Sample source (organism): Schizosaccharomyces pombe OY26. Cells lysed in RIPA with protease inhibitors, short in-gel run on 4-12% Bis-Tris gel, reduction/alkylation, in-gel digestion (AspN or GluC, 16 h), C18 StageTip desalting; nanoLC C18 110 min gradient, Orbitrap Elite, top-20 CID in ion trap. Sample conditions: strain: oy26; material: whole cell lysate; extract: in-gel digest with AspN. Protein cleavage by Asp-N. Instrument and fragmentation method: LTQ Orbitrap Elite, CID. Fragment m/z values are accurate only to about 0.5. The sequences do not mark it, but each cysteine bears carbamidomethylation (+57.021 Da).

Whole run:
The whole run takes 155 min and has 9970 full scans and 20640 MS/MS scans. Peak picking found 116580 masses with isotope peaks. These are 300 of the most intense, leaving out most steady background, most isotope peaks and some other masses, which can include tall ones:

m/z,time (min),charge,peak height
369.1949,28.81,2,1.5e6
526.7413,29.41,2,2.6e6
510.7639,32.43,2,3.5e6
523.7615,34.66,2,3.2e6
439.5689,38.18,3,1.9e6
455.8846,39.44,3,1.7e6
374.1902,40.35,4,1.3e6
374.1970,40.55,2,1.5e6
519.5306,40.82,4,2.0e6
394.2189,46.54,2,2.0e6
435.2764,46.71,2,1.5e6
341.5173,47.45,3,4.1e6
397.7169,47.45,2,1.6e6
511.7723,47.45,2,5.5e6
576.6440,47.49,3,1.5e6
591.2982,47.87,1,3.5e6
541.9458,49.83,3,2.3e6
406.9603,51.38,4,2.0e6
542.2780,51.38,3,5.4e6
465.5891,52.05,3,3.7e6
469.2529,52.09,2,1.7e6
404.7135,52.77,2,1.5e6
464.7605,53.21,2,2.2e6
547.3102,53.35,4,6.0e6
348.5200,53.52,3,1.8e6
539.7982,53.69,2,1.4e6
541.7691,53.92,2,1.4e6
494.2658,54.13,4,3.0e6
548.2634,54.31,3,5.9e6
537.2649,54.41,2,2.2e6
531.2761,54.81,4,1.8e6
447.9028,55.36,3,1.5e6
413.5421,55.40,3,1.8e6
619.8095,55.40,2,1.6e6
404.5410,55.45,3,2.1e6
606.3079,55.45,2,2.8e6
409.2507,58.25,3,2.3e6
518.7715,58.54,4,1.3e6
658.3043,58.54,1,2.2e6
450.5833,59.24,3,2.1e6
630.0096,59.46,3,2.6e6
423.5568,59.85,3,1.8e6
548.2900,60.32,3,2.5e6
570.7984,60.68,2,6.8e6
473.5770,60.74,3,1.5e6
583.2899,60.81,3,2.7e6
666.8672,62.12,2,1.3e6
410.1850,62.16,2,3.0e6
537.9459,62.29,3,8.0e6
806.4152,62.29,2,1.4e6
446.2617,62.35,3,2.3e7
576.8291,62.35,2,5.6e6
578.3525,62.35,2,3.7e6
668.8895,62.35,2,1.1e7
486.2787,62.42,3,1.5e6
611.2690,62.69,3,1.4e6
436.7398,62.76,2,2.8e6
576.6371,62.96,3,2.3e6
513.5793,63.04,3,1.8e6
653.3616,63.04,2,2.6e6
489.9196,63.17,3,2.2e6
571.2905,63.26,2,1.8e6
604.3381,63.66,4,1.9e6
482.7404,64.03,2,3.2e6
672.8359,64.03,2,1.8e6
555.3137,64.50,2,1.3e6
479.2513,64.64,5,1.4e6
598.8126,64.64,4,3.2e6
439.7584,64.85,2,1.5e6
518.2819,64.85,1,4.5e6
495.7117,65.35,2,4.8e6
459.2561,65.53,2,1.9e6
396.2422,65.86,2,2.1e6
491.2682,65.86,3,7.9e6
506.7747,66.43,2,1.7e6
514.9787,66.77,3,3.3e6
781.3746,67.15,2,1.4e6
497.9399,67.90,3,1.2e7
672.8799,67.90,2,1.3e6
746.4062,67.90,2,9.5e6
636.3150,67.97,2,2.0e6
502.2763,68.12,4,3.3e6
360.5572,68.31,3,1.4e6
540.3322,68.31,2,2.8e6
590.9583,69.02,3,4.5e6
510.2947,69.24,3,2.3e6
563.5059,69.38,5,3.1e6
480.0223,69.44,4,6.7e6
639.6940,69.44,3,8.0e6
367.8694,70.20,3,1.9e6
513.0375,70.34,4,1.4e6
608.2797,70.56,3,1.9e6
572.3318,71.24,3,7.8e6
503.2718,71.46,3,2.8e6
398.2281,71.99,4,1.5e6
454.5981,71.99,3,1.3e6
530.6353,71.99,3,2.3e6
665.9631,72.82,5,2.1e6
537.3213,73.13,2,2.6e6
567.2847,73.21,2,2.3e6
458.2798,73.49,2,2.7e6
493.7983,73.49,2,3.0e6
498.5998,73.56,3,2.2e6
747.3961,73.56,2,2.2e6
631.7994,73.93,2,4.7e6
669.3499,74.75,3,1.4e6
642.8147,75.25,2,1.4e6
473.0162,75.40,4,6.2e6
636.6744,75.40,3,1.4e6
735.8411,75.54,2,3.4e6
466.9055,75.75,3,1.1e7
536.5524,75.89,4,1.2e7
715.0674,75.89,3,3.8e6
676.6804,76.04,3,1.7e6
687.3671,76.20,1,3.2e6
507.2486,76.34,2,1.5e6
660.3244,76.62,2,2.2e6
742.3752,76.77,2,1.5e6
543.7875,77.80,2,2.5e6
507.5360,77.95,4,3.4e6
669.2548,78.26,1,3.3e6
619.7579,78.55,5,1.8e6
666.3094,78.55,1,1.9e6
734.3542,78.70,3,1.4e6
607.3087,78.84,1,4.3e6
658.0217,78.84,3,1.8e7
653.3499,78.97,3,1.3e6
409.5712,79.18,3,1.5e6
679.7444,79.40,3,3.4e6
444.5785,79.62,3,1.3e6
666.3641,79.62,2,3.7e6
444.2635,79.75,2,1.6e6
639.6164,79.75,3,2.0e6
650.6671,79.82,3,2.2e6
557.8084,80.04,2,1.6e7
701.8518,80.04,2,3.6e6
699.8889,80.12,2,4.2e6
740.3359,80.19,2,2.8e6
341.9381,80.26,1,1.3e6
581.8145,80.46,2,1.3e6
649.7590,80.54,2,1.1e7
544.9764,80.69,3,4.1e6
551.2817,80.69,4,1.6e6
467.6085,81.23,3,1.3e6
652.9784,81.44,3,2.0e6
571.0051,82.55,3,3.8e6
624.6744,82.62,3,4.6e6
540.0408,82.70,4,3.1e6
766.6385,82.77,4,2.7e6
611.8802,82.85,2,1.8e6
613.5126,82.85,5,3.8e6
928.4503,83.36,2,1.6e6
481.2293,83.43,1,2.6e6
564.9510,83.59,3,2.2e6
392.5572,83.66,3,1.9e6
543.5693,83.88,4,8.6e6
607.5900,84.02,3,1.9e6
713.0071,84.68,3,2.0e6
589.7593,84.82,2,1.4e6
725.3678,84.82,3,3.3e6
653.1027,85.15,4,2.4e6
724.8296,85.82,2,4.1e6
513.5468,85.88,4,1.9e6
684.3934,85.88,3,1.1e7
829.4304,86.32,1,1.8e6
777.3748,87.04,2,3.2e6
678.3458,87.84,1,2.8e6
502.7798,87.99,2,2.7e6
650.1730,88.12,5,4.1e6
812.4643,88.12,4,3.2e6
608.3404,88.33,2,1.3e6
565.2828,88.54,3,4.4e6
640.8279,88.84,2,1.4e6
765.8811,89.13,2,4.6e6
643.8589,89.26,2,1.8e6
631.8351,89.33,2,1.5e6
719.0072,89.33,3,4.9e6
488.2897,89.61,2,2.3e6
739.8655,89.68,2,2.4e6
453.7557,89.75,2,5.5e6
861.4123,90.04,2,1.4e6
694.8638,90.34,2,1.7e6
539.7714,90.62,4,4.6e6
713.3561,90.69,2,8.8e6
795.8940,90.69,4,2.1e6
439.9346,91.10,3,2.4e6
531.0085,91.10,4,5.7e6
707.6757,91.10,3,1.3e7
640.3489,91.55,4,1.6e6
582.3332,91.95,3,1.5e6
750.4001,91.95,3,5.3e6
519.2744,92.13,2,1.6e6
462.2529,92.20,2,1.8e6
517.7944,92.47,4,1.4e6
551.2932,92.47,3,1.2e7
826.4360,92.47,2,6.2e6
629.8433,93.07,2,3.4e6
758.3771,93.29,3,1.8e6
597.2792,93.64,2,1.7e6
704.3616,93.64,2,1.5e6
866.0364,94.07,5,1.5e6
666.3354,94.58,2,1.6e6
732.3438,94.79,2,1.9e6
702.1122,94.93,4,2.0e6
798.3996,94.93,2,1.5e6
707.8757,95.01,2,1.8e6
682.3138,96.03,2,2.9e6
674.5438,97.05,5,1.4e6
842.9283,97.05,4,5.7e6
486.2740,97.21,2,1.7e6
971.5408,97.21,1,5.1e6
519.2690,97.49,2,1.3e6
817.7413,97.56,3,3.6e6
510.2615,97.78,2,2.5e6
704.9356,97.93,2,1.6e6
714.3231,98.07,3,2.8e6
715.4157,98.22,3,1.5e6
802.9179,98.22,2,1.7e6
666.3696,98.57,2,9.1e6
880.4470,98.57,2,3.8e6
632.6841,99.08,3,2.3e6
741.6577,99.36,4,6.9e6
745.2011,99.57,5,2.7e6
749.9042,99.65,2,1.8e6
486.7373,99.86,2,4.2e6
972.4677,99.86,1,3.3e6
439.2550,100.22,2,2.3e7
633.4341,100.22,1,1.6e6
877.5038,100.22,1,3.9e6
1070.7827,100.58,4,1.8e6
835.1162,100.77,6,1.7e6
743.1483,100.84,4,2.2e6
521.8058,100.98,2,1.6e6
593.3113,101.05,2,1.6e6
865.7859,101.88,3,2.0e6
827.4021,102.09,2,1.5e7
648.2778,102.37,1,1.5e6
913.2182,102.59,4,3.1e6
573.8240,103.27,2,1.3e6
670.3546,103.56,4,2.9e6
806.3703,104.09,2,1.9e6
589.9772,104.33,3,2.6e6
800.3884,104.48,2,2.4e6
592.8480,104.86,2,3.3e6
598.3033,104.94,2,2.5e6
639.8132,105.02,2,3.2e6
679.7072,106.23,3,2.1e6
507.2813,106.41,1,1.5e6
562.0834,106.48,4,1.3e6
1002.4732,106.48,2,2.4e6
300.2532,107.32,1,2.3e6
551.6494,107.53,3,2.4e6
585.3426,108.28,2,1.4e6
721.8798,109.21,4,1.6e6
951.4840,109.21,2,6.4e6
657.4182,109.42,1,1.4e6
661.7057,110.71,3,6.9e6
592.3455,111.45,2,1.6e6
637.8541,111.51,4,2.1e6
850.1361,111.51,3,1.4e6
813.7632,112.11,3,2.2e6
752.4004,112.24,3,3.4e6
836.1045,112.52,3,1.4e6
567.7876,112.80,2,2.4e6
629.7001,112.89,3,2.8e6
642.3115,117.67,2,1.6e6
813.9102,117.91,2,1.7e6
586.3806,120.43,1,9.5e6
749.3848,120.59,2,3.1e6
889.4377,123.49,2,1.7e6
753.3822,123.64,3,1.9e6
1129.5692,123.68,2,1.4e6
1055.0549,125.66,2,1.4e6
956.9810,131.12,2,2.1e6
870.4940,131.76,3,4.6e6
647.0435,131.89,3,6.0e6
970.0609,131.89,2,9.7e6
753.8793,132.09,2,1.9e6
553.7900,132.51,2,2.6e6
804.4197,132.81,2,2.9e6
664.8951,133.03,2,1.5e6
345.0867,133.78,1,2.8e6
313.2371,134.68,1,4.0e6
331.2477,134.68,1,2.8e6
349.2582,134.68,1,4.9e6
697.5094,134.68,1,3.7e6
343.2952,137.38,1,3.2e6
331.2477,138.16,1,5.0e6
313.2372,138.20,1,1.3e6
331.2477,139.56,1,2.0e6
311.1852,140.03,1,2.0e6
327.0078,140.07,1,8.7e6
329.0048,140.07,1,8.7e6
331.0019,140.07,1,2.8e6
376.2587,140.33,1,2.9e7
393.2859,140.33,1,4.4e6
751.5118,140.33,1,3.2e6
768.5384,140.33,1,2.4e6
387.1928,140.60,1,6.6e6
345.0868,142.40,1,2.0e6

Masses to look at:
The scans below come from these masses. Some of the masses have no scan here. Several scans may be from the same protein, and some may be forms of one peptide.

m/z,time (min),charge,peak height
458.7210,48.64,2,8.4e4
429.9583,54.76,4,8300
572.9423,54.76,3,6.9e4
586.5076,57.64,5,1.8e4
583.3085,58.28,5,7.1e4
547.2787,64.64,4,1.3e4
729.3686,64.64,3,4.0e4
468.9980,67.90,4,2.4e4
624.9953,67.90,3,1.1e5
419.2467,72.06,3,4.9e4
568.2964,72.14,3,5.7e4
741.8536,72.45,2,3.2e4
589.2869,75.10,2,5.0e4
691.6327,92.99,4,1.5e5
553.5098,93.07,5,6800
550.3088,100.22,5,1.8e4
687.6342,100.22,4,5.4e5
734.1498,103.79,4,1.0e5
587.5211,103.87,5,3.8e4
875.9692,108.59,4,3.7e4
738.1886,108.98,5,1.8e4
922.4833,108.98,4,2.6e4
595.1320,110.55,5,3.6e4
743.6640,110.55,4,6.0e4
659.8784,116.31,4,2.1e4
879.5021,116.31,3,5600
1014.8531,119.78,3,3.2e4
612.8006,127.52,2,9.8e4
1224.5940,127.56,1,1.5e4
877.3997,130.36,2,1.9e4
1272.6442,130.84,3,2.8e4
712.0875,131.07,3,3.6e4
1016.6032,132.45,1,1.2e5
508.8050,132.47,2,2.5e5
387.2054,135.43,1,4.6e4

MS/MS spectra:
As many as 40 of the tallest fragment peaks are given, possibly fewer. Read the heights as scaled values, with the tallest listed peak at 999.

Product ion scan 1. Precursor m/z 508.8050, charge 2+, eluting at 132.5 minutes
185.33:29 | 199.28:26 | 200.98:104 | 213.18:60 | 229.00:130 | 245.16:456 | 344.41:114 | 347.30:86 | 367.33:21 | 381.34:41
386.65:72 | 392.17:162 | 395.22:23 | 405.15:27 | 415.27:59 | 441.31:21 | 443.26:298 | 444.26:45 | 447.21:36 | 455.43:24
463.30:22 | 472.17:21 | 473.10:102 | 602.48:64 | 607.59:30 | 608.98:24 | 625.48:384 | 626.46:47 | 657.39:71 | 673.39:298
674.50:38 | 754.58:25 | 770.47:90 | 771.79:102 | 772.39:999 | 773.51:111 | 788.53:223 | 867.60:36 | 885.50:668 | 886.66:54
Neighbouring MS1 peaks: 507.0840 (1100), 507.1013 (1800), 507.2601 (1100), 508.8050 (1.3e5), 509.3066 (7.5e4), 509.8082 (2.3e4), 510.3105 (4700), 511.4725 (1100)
Peak labels: y2 +LI (245.16), y3 +V (344.41), y4 +A (415.27), y6 +PI (625.48), y7 +Y (788.53), b2 +DL (229.00), b3 +Y (392.17), b6 +PIA (673.39), b7 +V (772.39), b8 +L (885.50), y7-H2O (770.47), b8-H2O (867.60), a2 (200.98), y6 isotope (626.46), b6 isotope (674.50), b7 isotope (773.51), b8 isotope (886.66)
Plausible peptides:
#1 DLYPIAVLI | 99%
From: Protein phosphatase PP2A regulatory subunit A (paa1, Q9UT08)

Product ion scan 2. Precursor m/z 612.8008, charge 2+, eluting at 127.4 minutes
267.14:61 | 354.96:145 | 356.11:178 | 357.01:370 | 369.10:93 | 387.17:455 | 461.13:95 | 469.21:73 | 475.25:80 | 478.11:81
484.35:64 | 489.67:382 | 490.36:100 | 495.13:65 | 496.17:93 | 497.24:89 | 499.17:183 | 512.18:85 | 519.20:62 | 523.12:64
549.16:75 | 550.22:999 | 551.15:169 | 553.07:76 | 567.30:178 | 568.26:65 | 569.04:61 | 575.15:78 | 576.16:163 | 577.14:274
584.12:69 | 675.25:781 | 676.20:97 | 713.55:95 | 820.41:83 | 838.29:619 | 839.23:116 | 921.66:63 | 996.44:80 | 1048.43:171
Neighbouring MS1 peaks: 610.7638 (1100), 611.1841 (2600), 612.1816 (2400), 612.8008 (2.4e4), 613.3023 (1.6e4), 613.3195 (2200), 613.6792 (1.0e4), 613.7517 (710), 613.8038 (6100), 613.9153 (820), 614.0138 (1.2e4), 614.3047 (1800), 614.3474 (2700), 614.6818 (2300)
Peak labels: y4 (387.17), y5 +Y (550.22), y8 +PWY (996.44), b4 (512.18), b5 +Y (675.25), b6 +Y (838.29), b8 +PL (1048.43), y4-H2O (369.10), b4-NH3 (495.13), b6-H2O (820.41), y5 isotope (551.15), b5 isotope (676.20), b6 isotope (839.23)
Plausible peptides:
#1 DLPWYYPLTG | 99%
From: Sterol 24-C-methyltransferase erg6 (erg6, O14321)

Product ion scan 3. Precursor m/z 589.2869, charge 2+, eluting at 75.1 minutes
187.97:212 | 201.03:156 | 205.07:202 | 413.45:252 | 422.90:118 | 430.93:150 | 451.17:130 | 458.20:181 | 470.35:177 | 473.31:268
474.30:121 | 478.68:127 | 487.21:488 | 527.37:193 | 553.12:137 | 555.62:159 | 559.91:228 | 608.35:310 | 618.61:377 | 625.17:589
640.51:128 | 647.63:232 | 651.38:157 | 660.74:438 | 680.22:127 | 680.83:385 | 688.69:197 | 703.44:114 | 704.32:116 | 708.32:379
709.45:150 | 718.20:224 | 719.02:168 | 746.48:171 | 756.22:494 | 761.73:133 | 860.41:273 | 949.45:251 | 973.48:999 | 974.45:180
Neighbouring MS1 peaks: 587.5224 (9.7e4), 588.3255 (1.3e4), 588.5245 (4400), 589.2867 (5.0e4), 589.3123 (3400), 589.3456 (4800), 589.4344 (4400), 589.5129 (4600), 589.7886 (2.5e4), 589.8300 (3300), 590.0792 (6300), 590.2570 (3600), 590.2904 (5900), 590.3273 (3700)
Peak labels: y1 +W (205.07), y7 (949.45), b4 (458.20), b6 +CQ (746.48), b7 +N (860.41), b7++ (430.93), b8 +I (973.48), b8++ (487.21), a2 (201.03), b8 isotope (974.45)
Plausible peptides:
#1 DITKCQNIW | 99%
From: Sterol 24-C-methyltransferase erg6 (erg6, O14321)

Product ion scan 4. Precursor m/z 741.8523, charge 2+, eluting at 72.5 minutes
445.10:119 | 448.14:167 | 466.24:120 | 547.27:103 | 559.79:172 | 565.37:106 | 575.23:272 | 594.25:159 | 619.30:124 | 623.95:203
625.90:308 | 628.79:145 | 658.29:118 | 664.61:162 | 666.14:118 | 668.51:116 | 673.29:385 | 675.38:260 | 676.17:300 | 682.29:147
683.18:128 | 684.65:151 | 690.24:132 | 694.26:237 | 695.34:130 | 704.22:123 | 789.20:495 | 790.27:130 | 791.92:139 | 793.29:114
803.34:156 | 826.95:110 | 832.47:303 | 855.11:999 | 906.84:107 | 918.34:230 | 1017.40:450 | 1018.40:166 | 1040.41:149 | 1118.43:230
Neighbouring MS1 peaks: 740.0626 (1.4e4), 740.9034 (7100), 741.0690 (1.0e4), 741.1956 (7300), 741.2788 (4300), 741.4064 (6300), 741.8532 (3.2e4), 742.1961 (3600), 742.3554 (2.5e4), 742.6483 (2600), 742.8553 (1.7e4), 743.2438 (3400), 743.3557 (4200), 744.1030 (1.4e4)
Peak labels: y5 (466.24), y7 +EV (694.26), y8 +V (793.29), b6 (690.24), b7 +V (789.20), b8 +E (918.34), b9 +V (1017.40), b10 +T (1118.43), y5-H2O (448.14), y12-H2O++ (625.90), b6-NH3 or b13-H2O++ (673.29), y7 isotope (695.34), b7 isotope (790.27), b9 isotope (1018.40)
Plausible peptides:
#1 DVKESMVEVTSSAT | 99%
From: CRAL-TRIO domain-containing protein C3H8.02 (SPAC3H8.02, Q10138)

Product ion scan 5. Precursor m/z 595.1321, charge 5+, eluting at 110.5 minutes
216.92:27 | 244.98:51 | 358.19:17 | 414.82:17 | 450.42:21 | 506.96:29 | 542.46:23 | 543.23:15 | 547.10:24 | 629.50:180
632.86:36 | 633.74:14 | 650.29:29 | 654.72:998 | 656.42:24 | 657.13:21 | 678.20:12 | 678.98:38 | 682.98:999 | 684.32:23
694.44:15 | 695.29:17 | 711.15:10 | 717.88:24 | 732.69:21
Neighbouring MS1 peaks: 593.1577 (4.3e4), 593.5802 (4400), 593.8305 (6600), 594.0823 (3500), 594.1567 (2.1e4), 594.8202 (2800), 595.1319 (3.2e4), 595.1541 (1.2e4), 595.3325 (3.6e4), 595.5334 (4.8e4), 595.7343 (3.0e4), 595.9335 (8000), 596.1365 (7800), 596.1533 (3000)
Peak labels: y8++ (450.42), y9++ +L (506.96), y10++ +A (542.46), y17+++ (632.86), b2 +DE (244.98)
Plausible peptides:
#1 DEITYRLNALERLSTIALALGPERTR | 90%
From: Protein phosphatase PP2A regulatory subunit A (paa1, Q9UT08)

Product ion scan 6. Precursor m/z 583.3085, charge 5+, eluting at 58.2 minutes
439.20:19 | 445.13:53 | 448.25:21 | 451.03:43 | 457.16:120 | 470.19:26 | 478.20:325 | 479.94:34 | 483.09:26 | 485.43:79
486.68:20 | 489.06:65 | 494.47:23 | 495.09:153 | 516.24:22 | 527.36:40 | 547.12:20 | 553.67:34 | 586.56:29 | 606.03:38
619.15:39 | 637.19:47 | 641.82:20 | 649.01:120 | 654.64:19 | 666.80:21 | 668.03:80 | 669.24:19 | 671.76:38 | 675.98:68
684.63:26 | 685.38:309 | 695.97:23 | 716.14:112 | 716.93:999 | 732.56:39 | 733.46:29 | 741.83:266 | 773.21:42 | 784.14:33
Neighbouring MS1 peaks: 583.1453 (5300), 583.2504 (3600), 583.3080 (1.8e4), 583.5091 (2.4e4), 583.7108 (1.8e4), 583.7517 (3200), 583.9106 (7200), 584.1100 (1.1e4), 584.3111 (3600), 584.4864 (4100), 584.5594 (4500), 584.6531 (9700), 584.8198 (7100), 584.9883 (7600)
Peak labels: b14+++ (457.16), b15++ +L (741.83), b15+++ (495.09)
Plausible peptides:
#1 GRMHSKGKGIASSALPYVRSPPAWCKA | 90%
From: Small ribosomal subunit protein uS15 (rps13, P28189)

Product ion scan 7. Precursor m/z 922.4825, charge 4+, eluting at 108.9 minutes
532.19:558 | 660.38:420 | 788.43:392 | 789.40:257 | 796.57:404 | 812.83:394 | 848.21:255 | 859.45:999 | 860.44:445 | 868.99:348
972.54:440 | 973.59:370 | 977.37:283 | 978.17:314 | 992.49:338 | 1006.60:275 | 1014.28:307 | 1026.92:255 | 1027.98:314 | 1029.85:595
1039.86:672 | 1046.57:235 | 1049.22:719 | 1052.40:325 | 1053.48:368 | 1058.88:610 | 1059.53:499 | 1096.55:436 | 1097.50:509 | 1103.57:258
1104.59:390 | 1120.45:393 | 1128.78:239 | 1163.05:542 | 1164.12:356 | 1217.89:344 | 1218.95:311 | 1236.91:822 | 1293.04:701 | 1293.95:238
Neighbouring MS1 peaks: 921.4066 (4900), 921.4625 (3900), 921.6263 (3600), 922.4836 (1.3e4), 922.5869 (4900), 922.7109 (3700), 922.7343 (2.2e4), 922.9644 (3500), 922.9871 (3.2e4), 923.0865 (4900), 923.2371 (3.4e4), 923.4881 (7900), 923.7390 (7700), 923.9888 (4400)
Peak labels: y5 (532.19), y6 +K (660.38), y7 +K (788.43), y8 +A (859.45), y9 +I (972.54), y10 +M (1103.57), y14++ (796.57), y17++ +LFT (977.37), y22++ (1217.89), y27+++ (992.49), y29+++ +AQ (1058.88), b21++ (1097.50), b22++ +M (1163.05), b24++ +FL (1293.04), y19++ or y30+++ (1096.55), y7 isotope (789.40), y8 isotope (860.44)
Plausible peptides:
#1 DTLAIAQKGLIEGGETHLFTPMFLMIAKKPETDA | 90%
From: Sterol 24-C-methyltransferase erg6 (erg6, O14321)

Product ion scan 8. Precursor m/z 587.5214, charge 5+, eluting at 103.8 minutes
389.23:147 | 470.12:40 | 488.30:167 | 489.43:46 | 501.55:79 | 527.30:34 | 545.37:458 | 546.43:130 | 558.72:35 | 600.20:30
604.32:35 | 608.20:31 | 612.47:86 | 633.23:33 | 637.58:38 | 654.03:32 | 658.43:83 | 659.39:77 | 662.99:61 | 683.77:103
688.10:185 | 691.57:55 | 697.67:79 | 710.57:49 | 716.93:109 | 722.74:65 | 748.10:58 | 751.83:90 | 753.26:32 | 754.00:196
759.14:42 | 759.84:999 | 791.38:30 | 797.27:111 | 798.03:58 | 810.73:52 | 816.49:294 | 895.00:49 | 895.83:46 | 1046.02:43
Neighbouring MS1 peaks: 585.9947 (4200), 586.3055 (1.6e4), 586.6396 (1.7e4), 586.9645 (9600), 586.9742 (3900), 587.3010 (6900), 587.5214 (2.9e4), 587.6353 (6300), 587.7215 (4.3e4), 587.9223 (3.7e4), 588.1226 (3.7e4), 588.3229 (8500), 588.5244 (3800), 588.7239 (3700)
Peak labels: y3 +TLR (389.23), y4 +V (488.30), y5 +G (545.37), y6 +I (658.43), y14++ (751.83), b13++ (716.93), b21+++ (759.84), b22+++ +I (797.27), y5-H2O (527.30), y22+++ or b23+++ (816.49), y4 isotope (489.43), y5 isotope (546.43)
Plausible peptides:
#1 DADSVVEQILKFSKKGMSPSQIGVTLR | 90%
From: Small ribosomal subunit protein uS15 (rps13, P28189)

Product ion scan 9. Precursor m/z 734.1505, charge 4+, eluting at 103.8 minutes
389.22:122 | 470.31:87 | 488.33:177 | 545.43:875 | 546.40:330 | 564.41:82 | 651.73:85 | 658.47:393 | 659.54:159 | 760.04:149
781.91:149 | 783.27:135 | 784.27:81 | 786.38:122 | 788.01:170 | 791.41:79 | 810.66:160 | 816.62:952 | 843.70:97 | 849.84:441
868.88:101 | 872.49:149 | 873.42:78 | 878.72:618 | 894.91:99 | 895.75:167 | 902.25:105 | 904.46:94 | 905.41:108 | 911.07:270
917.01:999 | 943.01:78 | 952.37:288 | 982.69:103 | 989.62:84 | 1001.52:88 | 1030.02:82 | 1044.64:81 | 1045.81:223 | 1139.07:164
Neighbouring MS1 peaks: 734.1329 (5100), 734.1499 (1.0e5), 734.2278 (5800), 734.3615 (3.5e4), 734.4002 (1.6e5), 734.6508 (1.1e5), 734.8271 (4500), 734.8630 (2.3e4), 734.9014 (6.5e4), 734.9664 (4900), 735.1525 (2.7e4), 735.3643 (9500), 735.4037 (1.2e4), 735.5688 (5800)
The same neutral mass as scan 8, in a different charge state and at about the same time. Shared peaks include scan 8's y4, y5 and y6.
Peak labels: y4 (488.33), y5 +G (545.43), y6 +I (658.47), y16++ (868.88), y19++ +ILK (1045.81), y21+++ +EQ (783.27), b18++ (982.69), b21++ +PSQ (1139.07), b4 or y3 (389.22), y4-H2O or b5-H2O (470.31), y5 isotope (546.40), y6 isotope (659.54)
Plausible peptides:
#1 DADSVVEQILKFSKKGMSPSQIGVTLR | 90%
From: Small ribosomal subunit protein uS15 (rps13, P28189)

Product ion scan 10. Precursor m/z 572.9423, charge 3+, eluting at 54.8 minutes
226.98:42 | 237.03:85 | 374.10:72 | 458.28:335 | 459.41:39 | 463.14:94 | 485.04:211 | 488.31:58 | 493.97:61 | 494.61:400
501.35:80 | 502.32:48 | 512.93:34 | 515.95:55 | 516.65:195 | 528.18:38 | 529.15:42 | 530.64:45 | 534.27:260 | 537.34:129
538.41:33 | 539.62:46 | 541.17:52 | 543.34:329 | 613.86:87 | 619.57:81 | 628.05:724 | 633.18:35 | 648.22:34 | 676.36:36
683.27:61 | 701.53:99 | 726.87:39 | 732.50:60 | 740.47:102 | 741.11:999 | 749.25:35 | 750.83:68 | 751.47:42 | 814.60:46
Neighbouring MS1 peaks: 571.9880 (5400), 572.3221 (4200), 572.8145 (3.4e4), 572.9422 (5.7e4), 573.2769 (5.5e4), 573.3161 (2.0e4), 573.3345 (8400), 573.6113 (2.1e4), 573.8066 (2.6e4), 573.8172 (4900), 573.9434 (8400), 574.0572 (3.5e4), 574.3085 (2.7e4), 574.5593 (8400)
Peak labels: y2 +FA (237.03), y4 +PE (463.14), y11++ (701.53), y12++ +V (750.83), b10++ (628.05), b11++ +P (676.36), b12++ +E (741.11), b12+++ (494.61), b13++ +F (814.60), b13+++ (543.34)
Plausible peptides:
#1 DTVSRECLRHPEFA | 90%
From: DNA-directed RNA polymerases I and III subunit RPAC1 (rpc40, O94616)

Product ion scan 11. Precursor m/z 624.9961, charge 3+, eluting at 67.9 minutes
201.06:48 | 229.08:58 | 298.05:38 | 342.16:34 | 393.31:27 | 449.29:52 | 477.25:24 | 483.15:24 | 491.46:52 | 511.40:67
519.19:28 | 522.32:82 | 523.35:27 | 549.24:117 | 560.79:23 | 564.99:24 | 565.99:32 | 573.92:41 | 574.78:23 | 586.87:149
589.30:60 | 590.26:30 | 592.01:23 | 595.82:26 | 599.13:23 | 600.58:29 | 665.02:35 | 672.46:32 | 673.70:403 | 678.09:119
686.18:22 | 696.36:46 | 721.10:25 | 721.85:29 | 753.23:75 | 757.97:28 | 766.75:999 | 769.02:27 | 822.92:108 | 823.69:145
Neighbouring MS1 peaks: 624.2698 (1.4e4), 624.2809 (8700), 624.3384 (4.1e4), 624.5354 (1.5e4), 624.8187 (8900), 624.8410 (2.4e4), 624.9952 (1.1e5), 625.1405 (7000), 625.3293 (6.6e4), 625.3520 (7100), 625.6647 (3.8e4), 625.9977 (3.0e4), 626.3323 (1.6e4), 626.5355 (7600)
Peak labels: y3 +RFA (393.31), y4 +E (522.32), y9++ (560.79), y11++ +KP (673.70), y12++ +W (766.75), y13++ +I (822.92), y13+++ (549.24), y14+++ +L (586.87), b2 +DL (229.08), b3 +I (342.16), a2 (201.06), y4 isotope (523.35)
Plausible peptides:
#1 DLIWKPQGRQEERFA | 90%
From: DNA-directed RNA polymerases I and III subunit RPAC1 (rpc40, O94616)

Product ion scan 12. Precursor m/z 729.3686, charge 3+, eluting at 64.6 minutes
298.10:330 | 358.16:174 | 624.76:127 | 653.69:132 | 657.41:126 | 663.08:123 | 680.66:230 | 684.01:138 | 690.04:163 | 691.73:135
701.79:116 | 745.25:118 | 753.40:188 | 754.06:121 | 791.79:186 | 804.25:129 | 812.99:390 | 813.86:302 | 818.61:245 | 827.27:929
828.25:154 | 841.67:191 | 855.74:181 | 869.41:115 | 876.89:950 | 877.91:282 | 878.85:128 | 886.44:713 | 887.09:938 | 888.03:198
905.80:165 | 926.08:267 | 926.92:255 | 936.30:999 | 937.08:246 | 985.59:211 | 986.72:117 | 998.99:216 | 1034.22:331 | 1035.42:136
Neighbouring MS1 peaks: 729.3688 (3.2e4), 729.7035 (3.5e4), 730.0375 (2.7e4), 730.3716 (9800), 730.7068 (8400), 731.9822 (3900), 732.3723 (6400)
Peak labels: y14++ (812.99), y15++ +F (886.44), y16++ +V (936.30), y17++ +V (985.59), b17++ (998.99), b18++ +A (1034.22), y4-H2O (358.16), b3-H2O (298.10)
Plausible peptides:
#1 DTVVFSLNKKCEFNKNAAT | 99%
From: DNA-directed RNA polymerases I and III subunit RPAC1 (rpc40, O94616)

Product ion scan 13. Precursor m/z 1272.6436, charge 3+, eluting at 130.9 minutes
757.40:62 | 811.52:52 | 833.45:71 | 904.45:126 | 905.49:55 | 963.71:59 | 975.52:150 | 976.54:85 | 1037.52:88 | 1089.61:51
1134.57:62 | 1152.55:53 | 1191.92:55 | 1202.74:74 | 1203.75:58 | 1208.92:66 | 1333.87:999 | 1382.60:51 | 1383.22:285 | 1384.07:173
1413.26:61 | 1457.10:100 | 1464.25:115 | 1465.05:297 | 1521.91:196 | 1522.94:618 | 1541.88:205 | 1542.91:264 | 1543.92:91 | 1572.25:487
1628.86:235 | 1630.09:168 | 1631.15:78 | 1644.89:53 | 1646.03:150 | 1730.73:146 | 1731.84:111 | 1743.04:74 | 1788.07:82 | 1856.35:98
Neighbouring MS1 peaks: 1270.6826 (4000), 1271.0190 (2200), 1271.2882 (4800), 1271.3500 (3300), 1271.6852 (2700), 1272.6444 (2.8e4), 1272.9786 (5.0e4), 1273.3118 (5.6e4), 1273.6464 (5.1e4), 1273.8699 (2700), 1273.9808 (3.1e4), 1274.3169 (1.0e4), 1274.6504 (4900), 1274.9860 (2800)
Peak labels: y7 (833.45), y8 +A (904.45), y9 +A (975.52), y11 +NL (1202.74), y14 +PLE (1541.88), y15 +S (1628.86), y26++ (1383.22), y27++ +Y (1464.25), y28++ +D (1521.91), y30++ +FV (1644.89), y32++ +GN (1730.73), y33+++ +L (1191.92), b27++ (1457.10), b29++ +AT (1542.91), b7-NH3 (757.40), b10-NH3 (1134.57), y8 isotope (905.49), y9 isotope (976.54), y11 isotope (1203.75)
Plausible peptides:
#1 DQLGNFVDYVGGPEYAHVLLSPLENLAATEETVVR | 90%
From: Protein phosphatase PP2A regulatory subunit A (paa1, Q9UT08)

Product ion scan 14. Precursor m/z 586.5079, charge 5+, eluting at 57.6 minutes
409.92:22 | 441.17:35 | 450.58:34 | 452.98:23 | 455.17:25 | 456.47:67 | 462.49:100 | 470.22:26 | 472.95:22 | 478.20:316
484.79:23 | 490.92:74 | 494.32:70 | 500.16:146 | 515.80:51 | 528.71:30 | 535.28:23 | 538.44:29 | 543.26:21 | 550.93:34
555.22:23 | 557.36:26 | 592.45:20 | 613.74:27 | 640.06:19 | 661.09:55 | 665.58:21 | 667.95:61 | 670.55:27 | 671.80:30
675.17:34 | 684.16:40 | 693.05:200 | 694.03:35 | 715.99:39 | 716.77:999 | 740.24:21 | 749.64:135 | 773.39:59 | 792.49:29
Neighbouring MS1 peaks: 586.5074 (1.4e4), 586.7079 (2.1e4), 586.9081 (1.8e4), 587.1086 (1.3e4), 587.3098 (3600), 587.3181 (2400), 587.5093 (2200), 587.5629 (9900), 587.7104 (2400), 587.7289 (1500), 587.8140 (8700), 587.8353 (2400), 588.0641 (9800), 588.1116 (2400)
Against scan 6, this peptide measures about 16.00 Da heavier. Moved by the same mass, divided by the ion's charge: scan 6's b14+++ to 462.49, b15++ to 749.64, b15+++ to 500.16.
Peak labels: y12++ (716.77), b9++ (478.20), b14++ (693.05), b14+++ (462.49), b15++ +L (749.64), b15+++ (500.16)
Plausible peptides:
#1 GRM[+15.9949]HSKGKGIASSALPYVRSPPAWCKA | 90%
From: Small ribosomal subunit protein uS15 (rps13, P28189)

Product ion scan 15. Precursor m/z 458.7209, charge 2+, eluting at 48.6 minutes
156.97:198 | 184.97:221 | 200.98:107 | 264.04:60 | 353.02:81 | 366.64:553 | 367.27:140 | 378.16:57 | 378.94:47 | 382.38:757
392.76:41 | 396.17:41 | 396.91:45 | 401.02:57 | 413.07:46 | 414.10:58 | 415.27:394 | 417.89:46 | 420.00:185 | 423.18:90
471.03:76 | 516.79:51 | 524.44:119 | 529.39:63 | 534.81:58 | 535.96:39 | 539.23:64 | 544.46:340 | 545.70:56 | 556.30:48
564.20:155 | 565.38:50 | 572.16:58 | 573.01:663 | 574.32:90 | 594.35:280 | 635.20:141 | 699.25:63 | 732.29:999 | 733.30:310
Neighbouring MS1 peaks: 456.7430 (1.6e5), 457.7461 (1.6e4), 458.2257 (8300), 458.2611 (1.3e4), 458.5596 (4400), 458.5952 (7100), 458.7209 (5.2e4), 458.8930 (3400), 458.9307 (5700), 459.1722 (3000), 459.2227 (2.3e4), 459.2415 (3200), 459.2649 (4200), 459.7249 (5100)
Peak labels: y3 +CKA (378.16), y4 +W (564.20), y5 +A (635.20), y6 +P (732.29), y6++ (366.64), y7++ +P (415.27), b2 +SP (184.97), b4 +PA (353.02), b5 +W (539.23), b6 +C (699.25), y2-NH3 (200.98), b3-H2O (264.04), a2 (156.97), y4 isotope (565.38), y6 isotope (733.30)
Plausible peptides:
#1 SPPAWCKA | 99%
From: Small ribosomal subunit protein uS15 (rps13, P28189)

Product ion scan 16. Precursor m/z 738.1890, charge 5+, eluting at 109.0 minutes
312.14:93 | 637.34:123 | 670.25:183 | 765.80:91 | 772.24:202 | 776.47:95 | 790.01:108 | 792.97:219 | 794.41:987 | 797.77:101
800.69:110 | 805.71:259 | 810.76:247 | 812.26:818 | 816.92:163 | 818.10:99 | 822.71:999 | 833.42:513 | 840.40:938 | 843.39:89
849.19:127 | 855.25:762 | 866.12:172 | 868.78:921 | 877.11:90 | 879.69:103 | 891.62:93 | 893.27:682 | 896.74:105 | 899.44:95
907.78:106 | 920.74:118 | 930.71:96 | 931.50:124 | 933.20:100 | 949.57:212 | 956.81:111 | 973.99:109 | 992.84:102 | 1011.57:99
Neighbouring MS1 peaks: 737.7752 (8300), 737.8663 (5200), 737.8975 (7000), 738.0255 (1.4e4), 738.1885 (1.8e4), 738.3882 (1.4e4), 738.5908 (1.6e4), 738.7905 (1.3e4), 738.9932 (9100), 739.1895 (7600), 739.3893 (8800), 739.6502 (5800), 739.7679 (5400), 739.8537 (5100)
Peak labels: y16++ (920.74), y22+++ (812.26), y23+++ +E (855.25), y24+++ +I (893.27), y25+++ +L (930.71), b10 (1011.57), b3-H2O (312.14)
Plausible peptides:
#1 DTLAIAQKGLIEGGETHLFTPMFLMIAKKPETDA | 60%
#2 another sequence or form | 40%
From: Sterol 24-C-methyltransferase erg6 (erg6, O14321), if the peptide is right

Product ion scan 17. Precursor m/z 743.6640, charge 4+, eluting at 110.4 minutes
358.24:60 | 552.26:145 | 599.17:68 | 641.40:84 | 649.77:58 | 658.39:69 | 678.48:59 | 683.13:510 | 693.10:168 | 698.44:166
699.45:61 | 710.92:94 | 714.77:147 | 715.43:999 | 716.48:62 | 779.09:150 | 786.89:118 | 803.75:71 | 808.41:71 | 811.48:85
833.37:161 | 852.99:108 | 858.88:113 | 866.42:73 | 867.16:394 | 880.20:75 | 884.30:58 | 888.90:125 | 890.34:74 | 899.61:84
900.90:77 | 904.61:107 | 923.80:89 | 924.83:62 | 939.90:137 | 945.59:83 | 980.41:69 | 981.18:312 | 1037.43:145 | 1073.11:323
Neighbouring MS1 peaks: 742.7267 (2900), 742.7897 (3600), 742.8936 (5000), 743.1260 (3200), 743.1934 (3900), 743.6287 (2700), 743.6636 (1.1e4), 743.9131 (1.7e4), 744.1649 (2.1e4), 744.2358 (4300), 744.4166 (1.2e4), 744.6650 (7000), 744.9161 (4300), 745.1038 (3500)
Peak labels: y5 (658.39), y6 +G (715.43), y8 +AL (899.61), y13++ (693.10), y15+++ +RL (552.26), b15++ (888.90), b17++ +IA (980.41), b18++ +L (1037.43), y5-NH3 (641.40), y6-NH3 (698.44), y7-NH3 (811.48), y6-NH3 isotope (699.45), y6 isotope (716.48)
Plausible peptides:
#1 DEITYRLNALERLSTIALALGPERTR | 90%
From: Protein phosphatase PP2A regulatory subunit A (paa1, Q9UT08)

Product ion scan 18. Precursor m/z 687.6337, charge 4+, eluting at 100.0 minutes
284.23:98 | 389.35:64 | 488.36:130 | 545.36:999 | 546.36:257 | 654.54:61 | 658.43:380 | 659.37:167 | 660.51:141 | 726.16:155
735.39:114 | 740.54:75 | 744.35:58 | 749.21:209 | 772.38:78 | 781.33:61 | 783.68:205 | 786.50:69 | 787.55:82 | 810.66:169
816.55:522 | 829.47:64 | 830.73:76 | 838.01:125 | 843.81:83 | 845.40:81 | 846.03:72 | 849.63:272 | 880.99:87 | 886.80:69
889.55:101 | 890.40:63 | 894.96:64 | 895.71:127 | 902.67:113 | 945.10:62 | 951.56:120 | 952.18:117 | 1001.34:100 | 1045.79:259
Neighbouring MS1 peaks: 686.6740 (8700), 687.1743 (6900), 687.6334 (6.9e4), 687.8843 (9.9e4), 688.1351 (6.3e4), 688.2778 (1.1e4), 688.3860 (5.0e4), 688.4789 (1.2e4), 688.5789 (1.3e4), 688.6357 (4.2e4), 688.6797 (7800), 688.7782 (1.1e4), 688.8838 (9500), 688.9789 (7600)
Against scan 8, the neutral mass is about 186.06 Da lighter. Shared peaks include scan 8's y3, y4, y5 and y6. Moved by the same mass, divided by the ion's charge: scan 8's b22+++ to 735.39 (b20+++ here).
Peak labels: y3 +TLR (389.35), y4 +V (488.36), y5 +G (545.36), y6 +I (658.43), y7 +Q (786.50), y22+++ (816.55), b15++ (846.03), b16++ +S (889.55), b20+++ (735.39), b3-H2O (284.23), y19++ or b19++ (1045.79), y5 isotope (546.36), y6 isotope (659.37)
Plausible peptides:
#1 DSVVEQILKFSKKGMSPSQIGVTLR | 99%
From: Small ribosomal subunit protein uS15 (rps13, P28189)

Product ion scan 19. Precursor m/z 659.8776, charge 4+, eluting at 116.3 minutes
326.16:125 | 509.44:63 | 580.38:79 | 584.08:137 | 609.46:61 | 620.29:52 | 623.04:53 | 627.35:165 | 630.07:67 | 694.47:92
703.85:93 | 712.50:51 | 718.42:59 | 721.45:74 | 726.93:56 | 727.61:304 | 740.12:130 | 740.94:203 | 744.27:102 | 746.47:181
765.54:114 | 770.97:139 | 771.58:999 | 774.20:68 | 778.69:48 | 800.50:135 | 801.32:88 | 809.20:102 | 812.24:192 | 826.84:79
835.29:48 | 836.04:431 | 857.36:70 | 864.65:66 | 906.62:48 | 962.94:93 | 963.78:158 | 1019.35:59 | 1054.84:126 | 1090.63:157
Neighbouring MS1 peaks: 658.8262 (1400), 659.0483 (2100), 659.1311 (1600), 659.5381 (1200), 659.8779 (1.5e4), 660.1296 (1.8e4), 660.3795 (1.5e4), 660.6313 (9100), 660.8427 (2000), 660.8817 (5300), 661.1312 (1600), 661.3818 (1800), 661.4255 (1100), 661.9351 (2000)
Peak labels: y8 (712.50), y22+++ (771.58), y23+++ +I (809.20), b3 +DPI (326.16), b17++ (962.94), y8-H2O (694.47), y13-H2O++ (627.35), y15-H2O++ (726.93), b10++ or y7 (584.08)
Plausible peptides:
#1 DPIPNIRFNVAKAFEVLKPVLAAGG | 90%
From: Protein phosphatase PP2A regulatory subunit A (paa1, Q9UT08)

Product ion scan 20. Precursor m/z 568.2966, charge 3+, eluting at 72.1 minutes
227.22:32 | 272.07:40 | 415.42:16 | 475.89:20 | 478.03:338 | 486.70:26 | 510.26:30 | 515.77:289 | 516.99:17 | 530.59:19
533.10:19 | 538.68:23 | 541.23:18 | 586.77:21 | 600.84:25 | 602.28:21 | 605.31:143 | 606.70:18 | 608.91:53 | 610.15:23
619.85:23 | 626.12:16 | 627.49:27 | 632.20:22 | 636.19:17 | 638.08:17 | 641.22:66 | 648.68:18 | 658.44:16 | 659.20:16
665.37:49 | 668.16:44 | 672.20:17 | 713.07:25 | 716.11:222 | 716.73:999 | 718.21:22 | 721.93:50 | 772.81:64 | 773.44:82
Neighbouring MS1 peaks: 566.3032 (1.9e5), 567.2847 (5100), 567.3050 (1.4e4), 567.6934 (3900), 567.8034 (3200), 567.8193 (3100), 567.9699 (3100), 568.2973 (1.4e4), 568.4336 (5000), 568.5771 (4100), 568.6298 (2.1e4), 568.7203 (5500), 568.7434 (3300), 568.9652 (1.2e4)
Peak labels: y12++ (716.73), y12+++ (478.03), y13++ +L (772.81), y13+++ (515.77), b3 +SAL (272.07)
Plausible peptides:
#1 SALPYVRSPPAWCKA | 90%
From: Small ribosomal subunit protein uS15 (rps13, P28189)

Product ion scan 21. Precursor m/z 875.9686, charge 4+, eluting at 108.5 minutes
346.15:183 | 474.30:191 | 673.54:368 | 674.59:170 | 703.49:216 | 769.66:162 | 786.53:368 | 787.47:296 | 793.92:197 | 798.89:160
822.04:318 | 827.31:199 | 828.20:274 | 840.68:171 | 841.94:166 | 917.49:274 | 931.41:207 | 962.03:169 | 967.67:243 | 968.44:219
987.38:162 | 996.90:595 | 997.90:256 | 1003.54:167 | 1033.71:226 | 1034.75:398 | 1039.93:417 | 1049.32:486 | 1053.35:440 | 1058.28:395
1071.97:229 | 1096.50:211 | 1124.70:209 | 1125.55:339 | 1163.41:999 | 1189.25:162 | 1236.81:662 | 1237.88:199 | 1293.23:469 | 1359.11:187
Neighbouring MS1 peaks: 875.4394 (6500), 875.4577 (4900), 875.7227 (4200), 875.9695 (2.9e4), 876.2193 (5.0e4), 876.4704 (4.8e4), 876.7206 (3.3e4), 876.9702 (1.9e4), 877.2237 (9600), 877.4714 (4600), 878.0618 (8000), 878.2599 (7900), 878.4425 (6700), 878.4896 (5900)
Against scan 7, this peptide measures about 186.06 Da lighter. Moved by the same mass: that scan's y5 to 346.15 (y3 here), y6 to 474.30 (y4 here), y8 to 673.54 (y6 here), y9 to 786.53 (y7 here), y10 to 917.49 (y8 here).
Peak labels: y3 +PET (346.15), y4 +K (474.30), y6 +AK (673.54), y7 +I (786.53), y8 +M (917.49), y12++ (703.49), y21++ (1189.25), y27+++ (996.90), y29+++ +AI (1058.28), b11 or y20++ (1124.70), y6 isotope (674.59)
Plausible peptides:
#1 DTLAIAQKGLIEGGETHLFTPMFLMIAKKPET | 90%
From: Sterol 24-C-methyltransferase erg6 (erg6, O14321)

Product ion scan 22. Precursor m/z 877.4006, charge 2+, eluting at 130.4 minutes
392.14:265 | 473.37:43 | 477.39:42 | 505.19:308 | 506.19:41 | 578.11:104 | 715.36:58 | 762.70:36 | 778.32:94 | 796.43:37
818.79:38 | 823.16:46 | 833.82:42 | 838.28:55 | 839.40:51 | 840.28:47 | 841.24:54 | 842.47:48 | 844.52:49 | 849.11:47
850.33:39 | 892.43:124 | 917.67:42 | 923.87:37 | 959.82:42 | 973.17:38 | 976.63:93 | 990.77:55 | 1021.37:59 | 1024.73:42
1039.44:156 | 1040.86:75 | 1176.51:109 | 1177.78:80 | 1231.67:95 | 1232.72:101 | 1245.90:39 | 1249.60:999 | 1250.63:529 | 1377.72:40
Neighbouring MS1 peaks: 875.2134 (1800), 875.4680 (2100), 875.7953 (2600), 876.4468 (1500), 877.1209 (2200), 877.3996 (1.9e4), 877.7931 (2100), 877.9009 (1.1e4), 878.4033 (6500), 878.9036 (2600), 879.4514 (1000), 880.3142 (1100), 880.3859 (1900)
Peak labels: y5 (578.11), y7 +SL (778.32), y8 +N (892.43), y9 +F (1039.44), y11 +PL (1249.60), b3 +DEF (392.14), b4 +I (505.19), b6 +PL (715.36), b8 +FN (976.63), b10 +SL (1176.51), b12 +SN (1377.72), y9-H2O (1021.37), y11-H2O (1231.67), b7-H2O (844.52), b4 isotope (506.19), y11 isotope (1250.63)
Plausible peptides:
#1 DEFIPLFNSLSNDDQ | 99%
From: Protein phosphatase PP2A regulatory subunit A (paa1, Q9UT08)

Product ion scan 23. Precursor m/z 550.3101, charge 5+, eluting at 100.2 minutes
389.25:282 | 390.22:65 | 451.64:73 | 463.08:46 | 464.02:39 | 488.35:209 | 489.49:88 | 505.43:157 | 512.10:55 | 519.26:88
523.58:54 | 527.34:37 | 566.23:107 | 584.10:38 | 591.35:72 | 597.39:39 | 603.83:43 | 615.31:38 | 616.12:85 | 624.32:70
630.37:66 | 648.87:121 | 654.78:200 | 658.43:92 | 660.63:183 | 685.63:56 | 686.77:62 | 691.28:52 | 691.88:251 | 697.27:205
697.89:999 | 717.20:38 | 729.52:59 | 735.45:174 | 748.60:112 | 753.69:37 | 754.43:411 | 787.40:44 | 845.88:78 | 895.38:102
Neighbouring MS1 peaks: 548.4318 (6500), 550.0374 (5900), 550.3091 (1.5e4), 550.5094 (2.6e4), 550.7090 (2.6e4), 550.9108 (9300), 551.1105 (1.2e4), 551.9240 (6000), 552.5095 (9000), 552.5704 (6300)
The same neutral mass as scan 18, at another charge and at about the same time. Shared peaks include that scan's b20+++, y3 and y4.
Peak labels: y3 +TLR (389.25), y4 +V (488.35), b18+++ (654.78), b20+++ +QI (735.45), y5-H2O (527.34), y6 or b6 (658.43), b21+++ or b7-NH3 (754.43), y3 isotope (390.22), y4 isotope (489.49)
Plausible peptides:
#1 DSVVEQILKFSKKGMSPSQIGVTLR | 90%
From: Small ribosomal subunit protein uS15 (rps13, P28189)

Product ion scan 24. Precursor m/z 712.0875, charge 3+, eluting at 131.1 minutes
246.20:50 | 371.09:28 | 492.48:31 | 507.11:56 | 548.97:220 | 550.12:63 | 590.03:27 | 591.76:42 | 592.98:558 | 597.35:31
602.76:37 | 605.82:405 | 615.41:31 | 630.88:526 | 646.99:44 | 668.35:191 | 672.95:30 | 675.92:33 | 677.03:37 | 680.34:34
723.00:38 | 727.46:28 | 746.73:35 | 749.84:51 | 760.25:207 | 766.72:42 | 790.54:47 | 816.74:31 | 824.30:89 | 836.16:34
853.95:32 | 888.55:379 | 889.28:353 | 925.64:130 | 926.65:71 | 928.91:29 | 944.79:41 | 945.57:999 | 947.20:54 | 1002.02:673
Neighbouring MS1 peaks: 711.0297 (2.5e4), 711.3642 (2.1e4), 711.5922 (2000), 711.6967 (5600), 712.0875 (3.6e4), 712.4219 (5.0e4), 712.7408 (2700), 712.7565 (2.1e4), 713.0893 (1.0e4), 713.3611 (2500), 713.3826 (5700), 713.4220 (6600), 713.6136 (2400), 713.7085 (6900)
Peak labels: y2 +IN (246.20), y8 (925.64), b8++ (492.48), b9++ +I (548.97), b10++ +I (605.82), b13++ +PVI (760.25), b14++ +Q (824.30), b15++ +E (888.55), b15+++ (592.98), b17++ +LI (1002.02), b17+++ or y17-NH3+++ (668.35), y8 isotope (926.65)
Plausible peptides:
#1 DKRIVLEEIIPVIQELIN | 99%
From: Protein phosphatase PP2A regulatory subunit A (paa1, Q9UT08)

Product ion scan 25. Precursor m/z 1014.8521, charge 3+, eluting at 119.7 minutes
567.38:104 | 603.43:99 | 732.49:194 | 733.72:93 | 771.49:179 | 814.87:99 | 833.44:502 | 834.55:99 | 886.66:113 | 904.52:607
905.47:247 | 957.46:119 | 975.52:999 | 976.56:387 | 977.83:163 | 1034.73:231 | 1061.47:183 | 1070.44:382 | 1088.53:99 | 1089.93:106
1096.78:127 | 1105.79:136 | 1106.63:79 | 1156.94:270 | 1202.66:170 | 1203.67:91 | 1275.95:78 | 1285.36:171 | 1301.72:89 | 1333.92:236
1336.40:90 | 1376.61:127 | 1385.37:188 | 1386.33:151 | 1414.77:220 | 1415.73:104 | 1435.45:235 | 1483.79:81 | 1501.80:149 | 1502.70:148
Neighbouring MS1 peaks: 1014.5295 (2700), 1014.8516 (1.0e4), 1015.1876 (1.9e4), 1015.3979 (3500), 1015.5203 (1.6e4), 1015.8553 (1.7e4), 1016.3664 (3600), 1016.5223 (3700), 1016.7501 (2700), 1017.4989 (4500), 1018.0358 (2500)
Relative to scan 13, this peptide measures about 773.37 Da lighter. Shared peaks include that scan's y7, y8, y9 and y11. Moved by the same mass, divided by the ion's charge: that scan's b27++ to 1070.44 (b20++ here).
Peak labels: y5 (603.43), y6 +E (732.49), y7 +T (833.44), y8 +A (904.52), y9 +A (975.52), y10 +L (1088.53), y11 +N (1202.66), y14++ +PLE (771.49), y15++ +S (814.87), y18++ +VLL (977.83), b12 (1301.72), b13 +L (1414.77), b14 +S (1501.80), b19++ (1034.73), b20++ +A (1070.44), b21++ +A (1105.79), b24++ +TEE (1285.36), b26++ +TV (1385.37), y9-H2O (957.46), b14-H2O (1483.79), b21-H2O++ (1096.78), y7 isotope (834.55), y8 isotope (905.47), y9 isotope (976.56), y11 isotope (1203.67), b13 isotope (1415.73), b14 isotope (1502.70)
Plausible peptides:
#1 DYVGGPEYAHVLLSPLENLAATEETVVR | 99%
From: Protein phosphatase PP2A regulatory subunit A (paa1, Q9UT08)

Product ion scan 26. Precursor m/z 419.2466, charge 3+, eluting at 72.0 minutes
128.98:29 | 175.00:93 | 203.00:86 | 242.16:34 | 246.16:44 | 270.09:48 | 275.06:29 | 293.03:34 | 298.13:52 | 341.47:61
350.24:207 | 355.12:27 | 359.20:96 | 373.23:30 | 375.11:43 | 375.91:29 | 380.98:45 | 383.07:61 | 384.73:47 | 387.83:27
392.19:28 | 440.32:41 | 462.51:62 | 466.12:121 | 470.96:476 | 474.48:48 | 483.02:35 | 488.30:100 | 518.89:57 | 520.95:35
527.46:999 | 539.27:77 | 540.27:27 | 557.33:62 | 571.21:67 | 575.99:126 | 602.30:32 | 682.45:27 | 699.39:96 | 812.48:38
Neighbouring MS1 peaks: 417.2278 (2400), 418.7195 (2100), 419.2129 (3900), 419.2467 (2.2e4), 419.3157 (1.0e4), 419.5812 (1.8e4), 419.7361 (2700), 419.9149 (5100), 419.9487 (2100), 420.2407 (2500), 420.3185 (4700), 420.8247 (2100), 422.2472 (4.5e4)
Peak labels: y2 +VK (246.16), y3 +L (359.20), y4 +E (488.30), y5 +N (602.30), y6 +P (699.39), y6++ (350.24), y7 +I (812.48), y8++ +K (470.96), y9++ +L (527.46), b2 +DS (203.00), b5 +LKI (557.33), b7++ +PN (384.73), b3-H2O (298.13), b5-H2O (539.27), a2 (175.00)
Plausible peptides:
#1 DSLKIPNELVK | 99%
From: Putative glutathione S-transferase C1183.02 (SPCC1183.02, O74830)

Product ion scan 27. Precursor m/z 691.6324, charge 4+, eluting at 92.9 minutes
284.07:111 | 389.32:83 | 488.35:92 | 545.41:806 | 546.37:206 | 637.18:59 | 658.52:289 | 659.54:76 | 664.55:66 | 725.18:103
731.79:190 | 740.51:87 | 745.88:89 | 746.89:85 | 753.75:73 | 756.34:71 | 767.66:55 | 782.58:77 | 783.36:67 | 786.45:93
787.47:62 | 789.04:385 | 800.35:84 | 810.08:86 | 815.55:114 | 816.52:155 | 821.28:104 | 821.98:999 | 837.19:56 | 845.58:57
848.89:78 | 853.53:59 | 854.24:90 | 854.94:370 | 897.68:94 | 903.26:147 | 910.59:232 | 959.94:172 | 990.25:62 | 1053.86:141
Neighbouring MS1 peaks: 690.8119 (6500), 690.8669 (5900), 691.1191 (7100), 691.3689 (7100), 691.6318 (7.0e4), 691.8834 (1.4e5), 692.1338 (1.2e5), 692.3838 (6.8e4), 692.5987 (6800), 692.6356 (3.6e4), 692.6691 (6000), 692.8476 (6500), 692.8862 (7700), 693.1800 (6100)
Relative to scan 23, this peptide measures about 15.99 Da heavier. The peaks in common include scan 23's y3 and y4. Shifted by that mass, divided by the ion's charge: scan 23's b20+++ to 740.51.
Peak labels: y3 +TLR (389.32), y4 +V (488.35), y5 +G (545.41), y6 +I (658.52), y7 +Q (786.45), y20+++ (745.88), y23+++ +VVE (854.94), b15++ (854.24), b16++ +S (897.68), b20+++ (740.51), y19++ or b19++ (1053.86), y5 isotope (546.37), y6 isotope (659.54)
Plausible peptides:
#1 DSVVEQILKFSKKGM[+15.9949]SPSQIGVTLR | 90%
From: Small ribosomal subunit protein uS15 (rps13, P28189)

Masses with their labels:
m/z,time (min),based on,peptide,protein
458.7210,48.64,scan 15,SPPAWCKA,rps13
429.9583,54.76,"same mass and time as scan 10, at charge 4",DTVSRECLRHPEFA,rpc40
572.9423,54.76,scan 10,DTVSRECLRHPEFA,rpc40
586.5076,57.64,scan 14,GRM[+15.9949]HSKGKGIASSALPYVRSPPAWCKA,rps13
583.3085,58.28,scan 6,GRMHSKGKGIASSALPYVRSPPAWCKA,rps13
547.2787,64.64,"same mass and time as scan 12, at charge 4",DTVVFSLNKKCEFNKNAAT,rpc40
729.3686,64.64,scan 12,DTVVFSLNKKCEFNKNAAT,rpc40
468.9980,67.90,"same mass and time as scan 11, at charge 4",DLIWKPQGRQEERFA,rpc40
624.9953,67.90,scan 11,DLIWKPQGRQEERFA,rpc40
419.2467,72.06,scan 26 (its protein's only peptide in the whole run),DSLKIPNELVK,SPCC1183.02 (rests on one peptide)
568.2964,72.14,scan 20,SALPYVRSPPAWCKA,rps13
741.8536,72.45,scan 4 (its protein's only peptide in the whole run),DVKESMVEVTSSAT,SPAC3H8.02 (rests on one peptide)
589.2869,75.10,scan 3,DITKCQNIW,erg6
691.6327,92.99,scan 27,DSVVEQILKFSKKGM[+15.9949]SPSQIGVTLR,rps13
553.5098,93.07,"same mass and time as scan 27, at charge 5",DSVVEQILKFSKKGM[+15.9949]SPSQIGVTLR,rps13
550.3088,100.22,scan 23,DSVVEQILKFSKKGMSPSQIGVTLR,rps13
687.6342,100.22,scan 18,DSVVEQILKFSKKGMSPSQIGVTLR,rps13
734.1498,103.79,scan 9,DADSVVEQILKFSKKGMSPSQIGVTLR,rps13
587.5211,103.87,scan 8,DADSVVEQILKFSKKGMSPSQIGVTLR,rps13
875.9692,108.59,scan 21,DTLAIAQKGLIEGGETHLFTPMFLMIAKKPET,erg6
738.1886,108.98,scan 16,DTLAIAQKGLIEGGETHLFTPMFLMIAKKPETDA (uncertain),"erg6, if the peptide is right"
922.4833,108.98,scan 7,DTLAIAQKGLIEGGETHLFTPMFLMIAKKPETDA,erg6
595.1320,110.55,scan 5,DEITYRLNALERLSTIALALGPERTR,paa1
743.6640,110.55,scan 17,DEITYRLNALERLSTIALALGPERTR,paa1
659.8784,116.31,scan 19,DPIPNIRFNVAKAFEVLKPVLAAGG,paa1
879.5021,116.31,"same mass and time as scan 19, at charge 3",DPIPNIRFNVAKAFEVLKPVLAAGG,paa1
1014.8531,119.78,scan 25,DYVGGPEYAHVLLSPLENLAATEETVVR,paa1
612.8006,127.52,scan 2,DLPWYYPLTG,erg6
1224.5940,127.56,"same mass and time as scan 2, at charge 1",DLPWYYPLTG,erg6
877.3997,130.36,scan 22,DEFIPLFNSLSNDDQ,paa1
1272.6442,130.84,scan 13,DQLGNFVDYVGGPEYAHVLLSPLENLAATEETVVR,paa1
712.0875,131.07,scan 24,DKRIVLEEIIPVIQELIN,paa1
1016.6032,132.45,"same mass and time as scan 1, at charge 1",DLYPIAVLI,paa1
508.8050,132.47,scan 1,DLYPIAVLI,paa1
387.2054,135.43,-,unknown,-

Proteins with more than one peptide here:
- Scans 1, 5, 13, 17, 19, 22, 24 and 25: 7 peptides of Protein phosphatase PP2A regulatory subunit A (paa1, Q9UT08). These scans cover residues 9-17, 23-48, 71-105, 204-218, 316-333 and 529-553 of its 590 residues.
- Scans 2, 3, 7 and 21: 4 peptides of Sterol 24-C-methyltransferase erg6 (erg6, O14321). These scans cover residues 289-307 and 345-378 of its 378 residues. Scan 16 may belong here too.
- Scans 6, 8, 9, 14, 15, 18, 20, 23 and 27: 5 peptides of Small ribosomal subunit protein uS15 (rps13, P28189). These scans cover residues 2-55 of its 151 residues.
- Scans 10, 11 and 12: 3 peptides of DNA-directed RNA polymerases I and III subunit RPAC1 (rpc40, O94616). These scans cover residues 137-155, 173-187 and 283-296 of its 348 residues.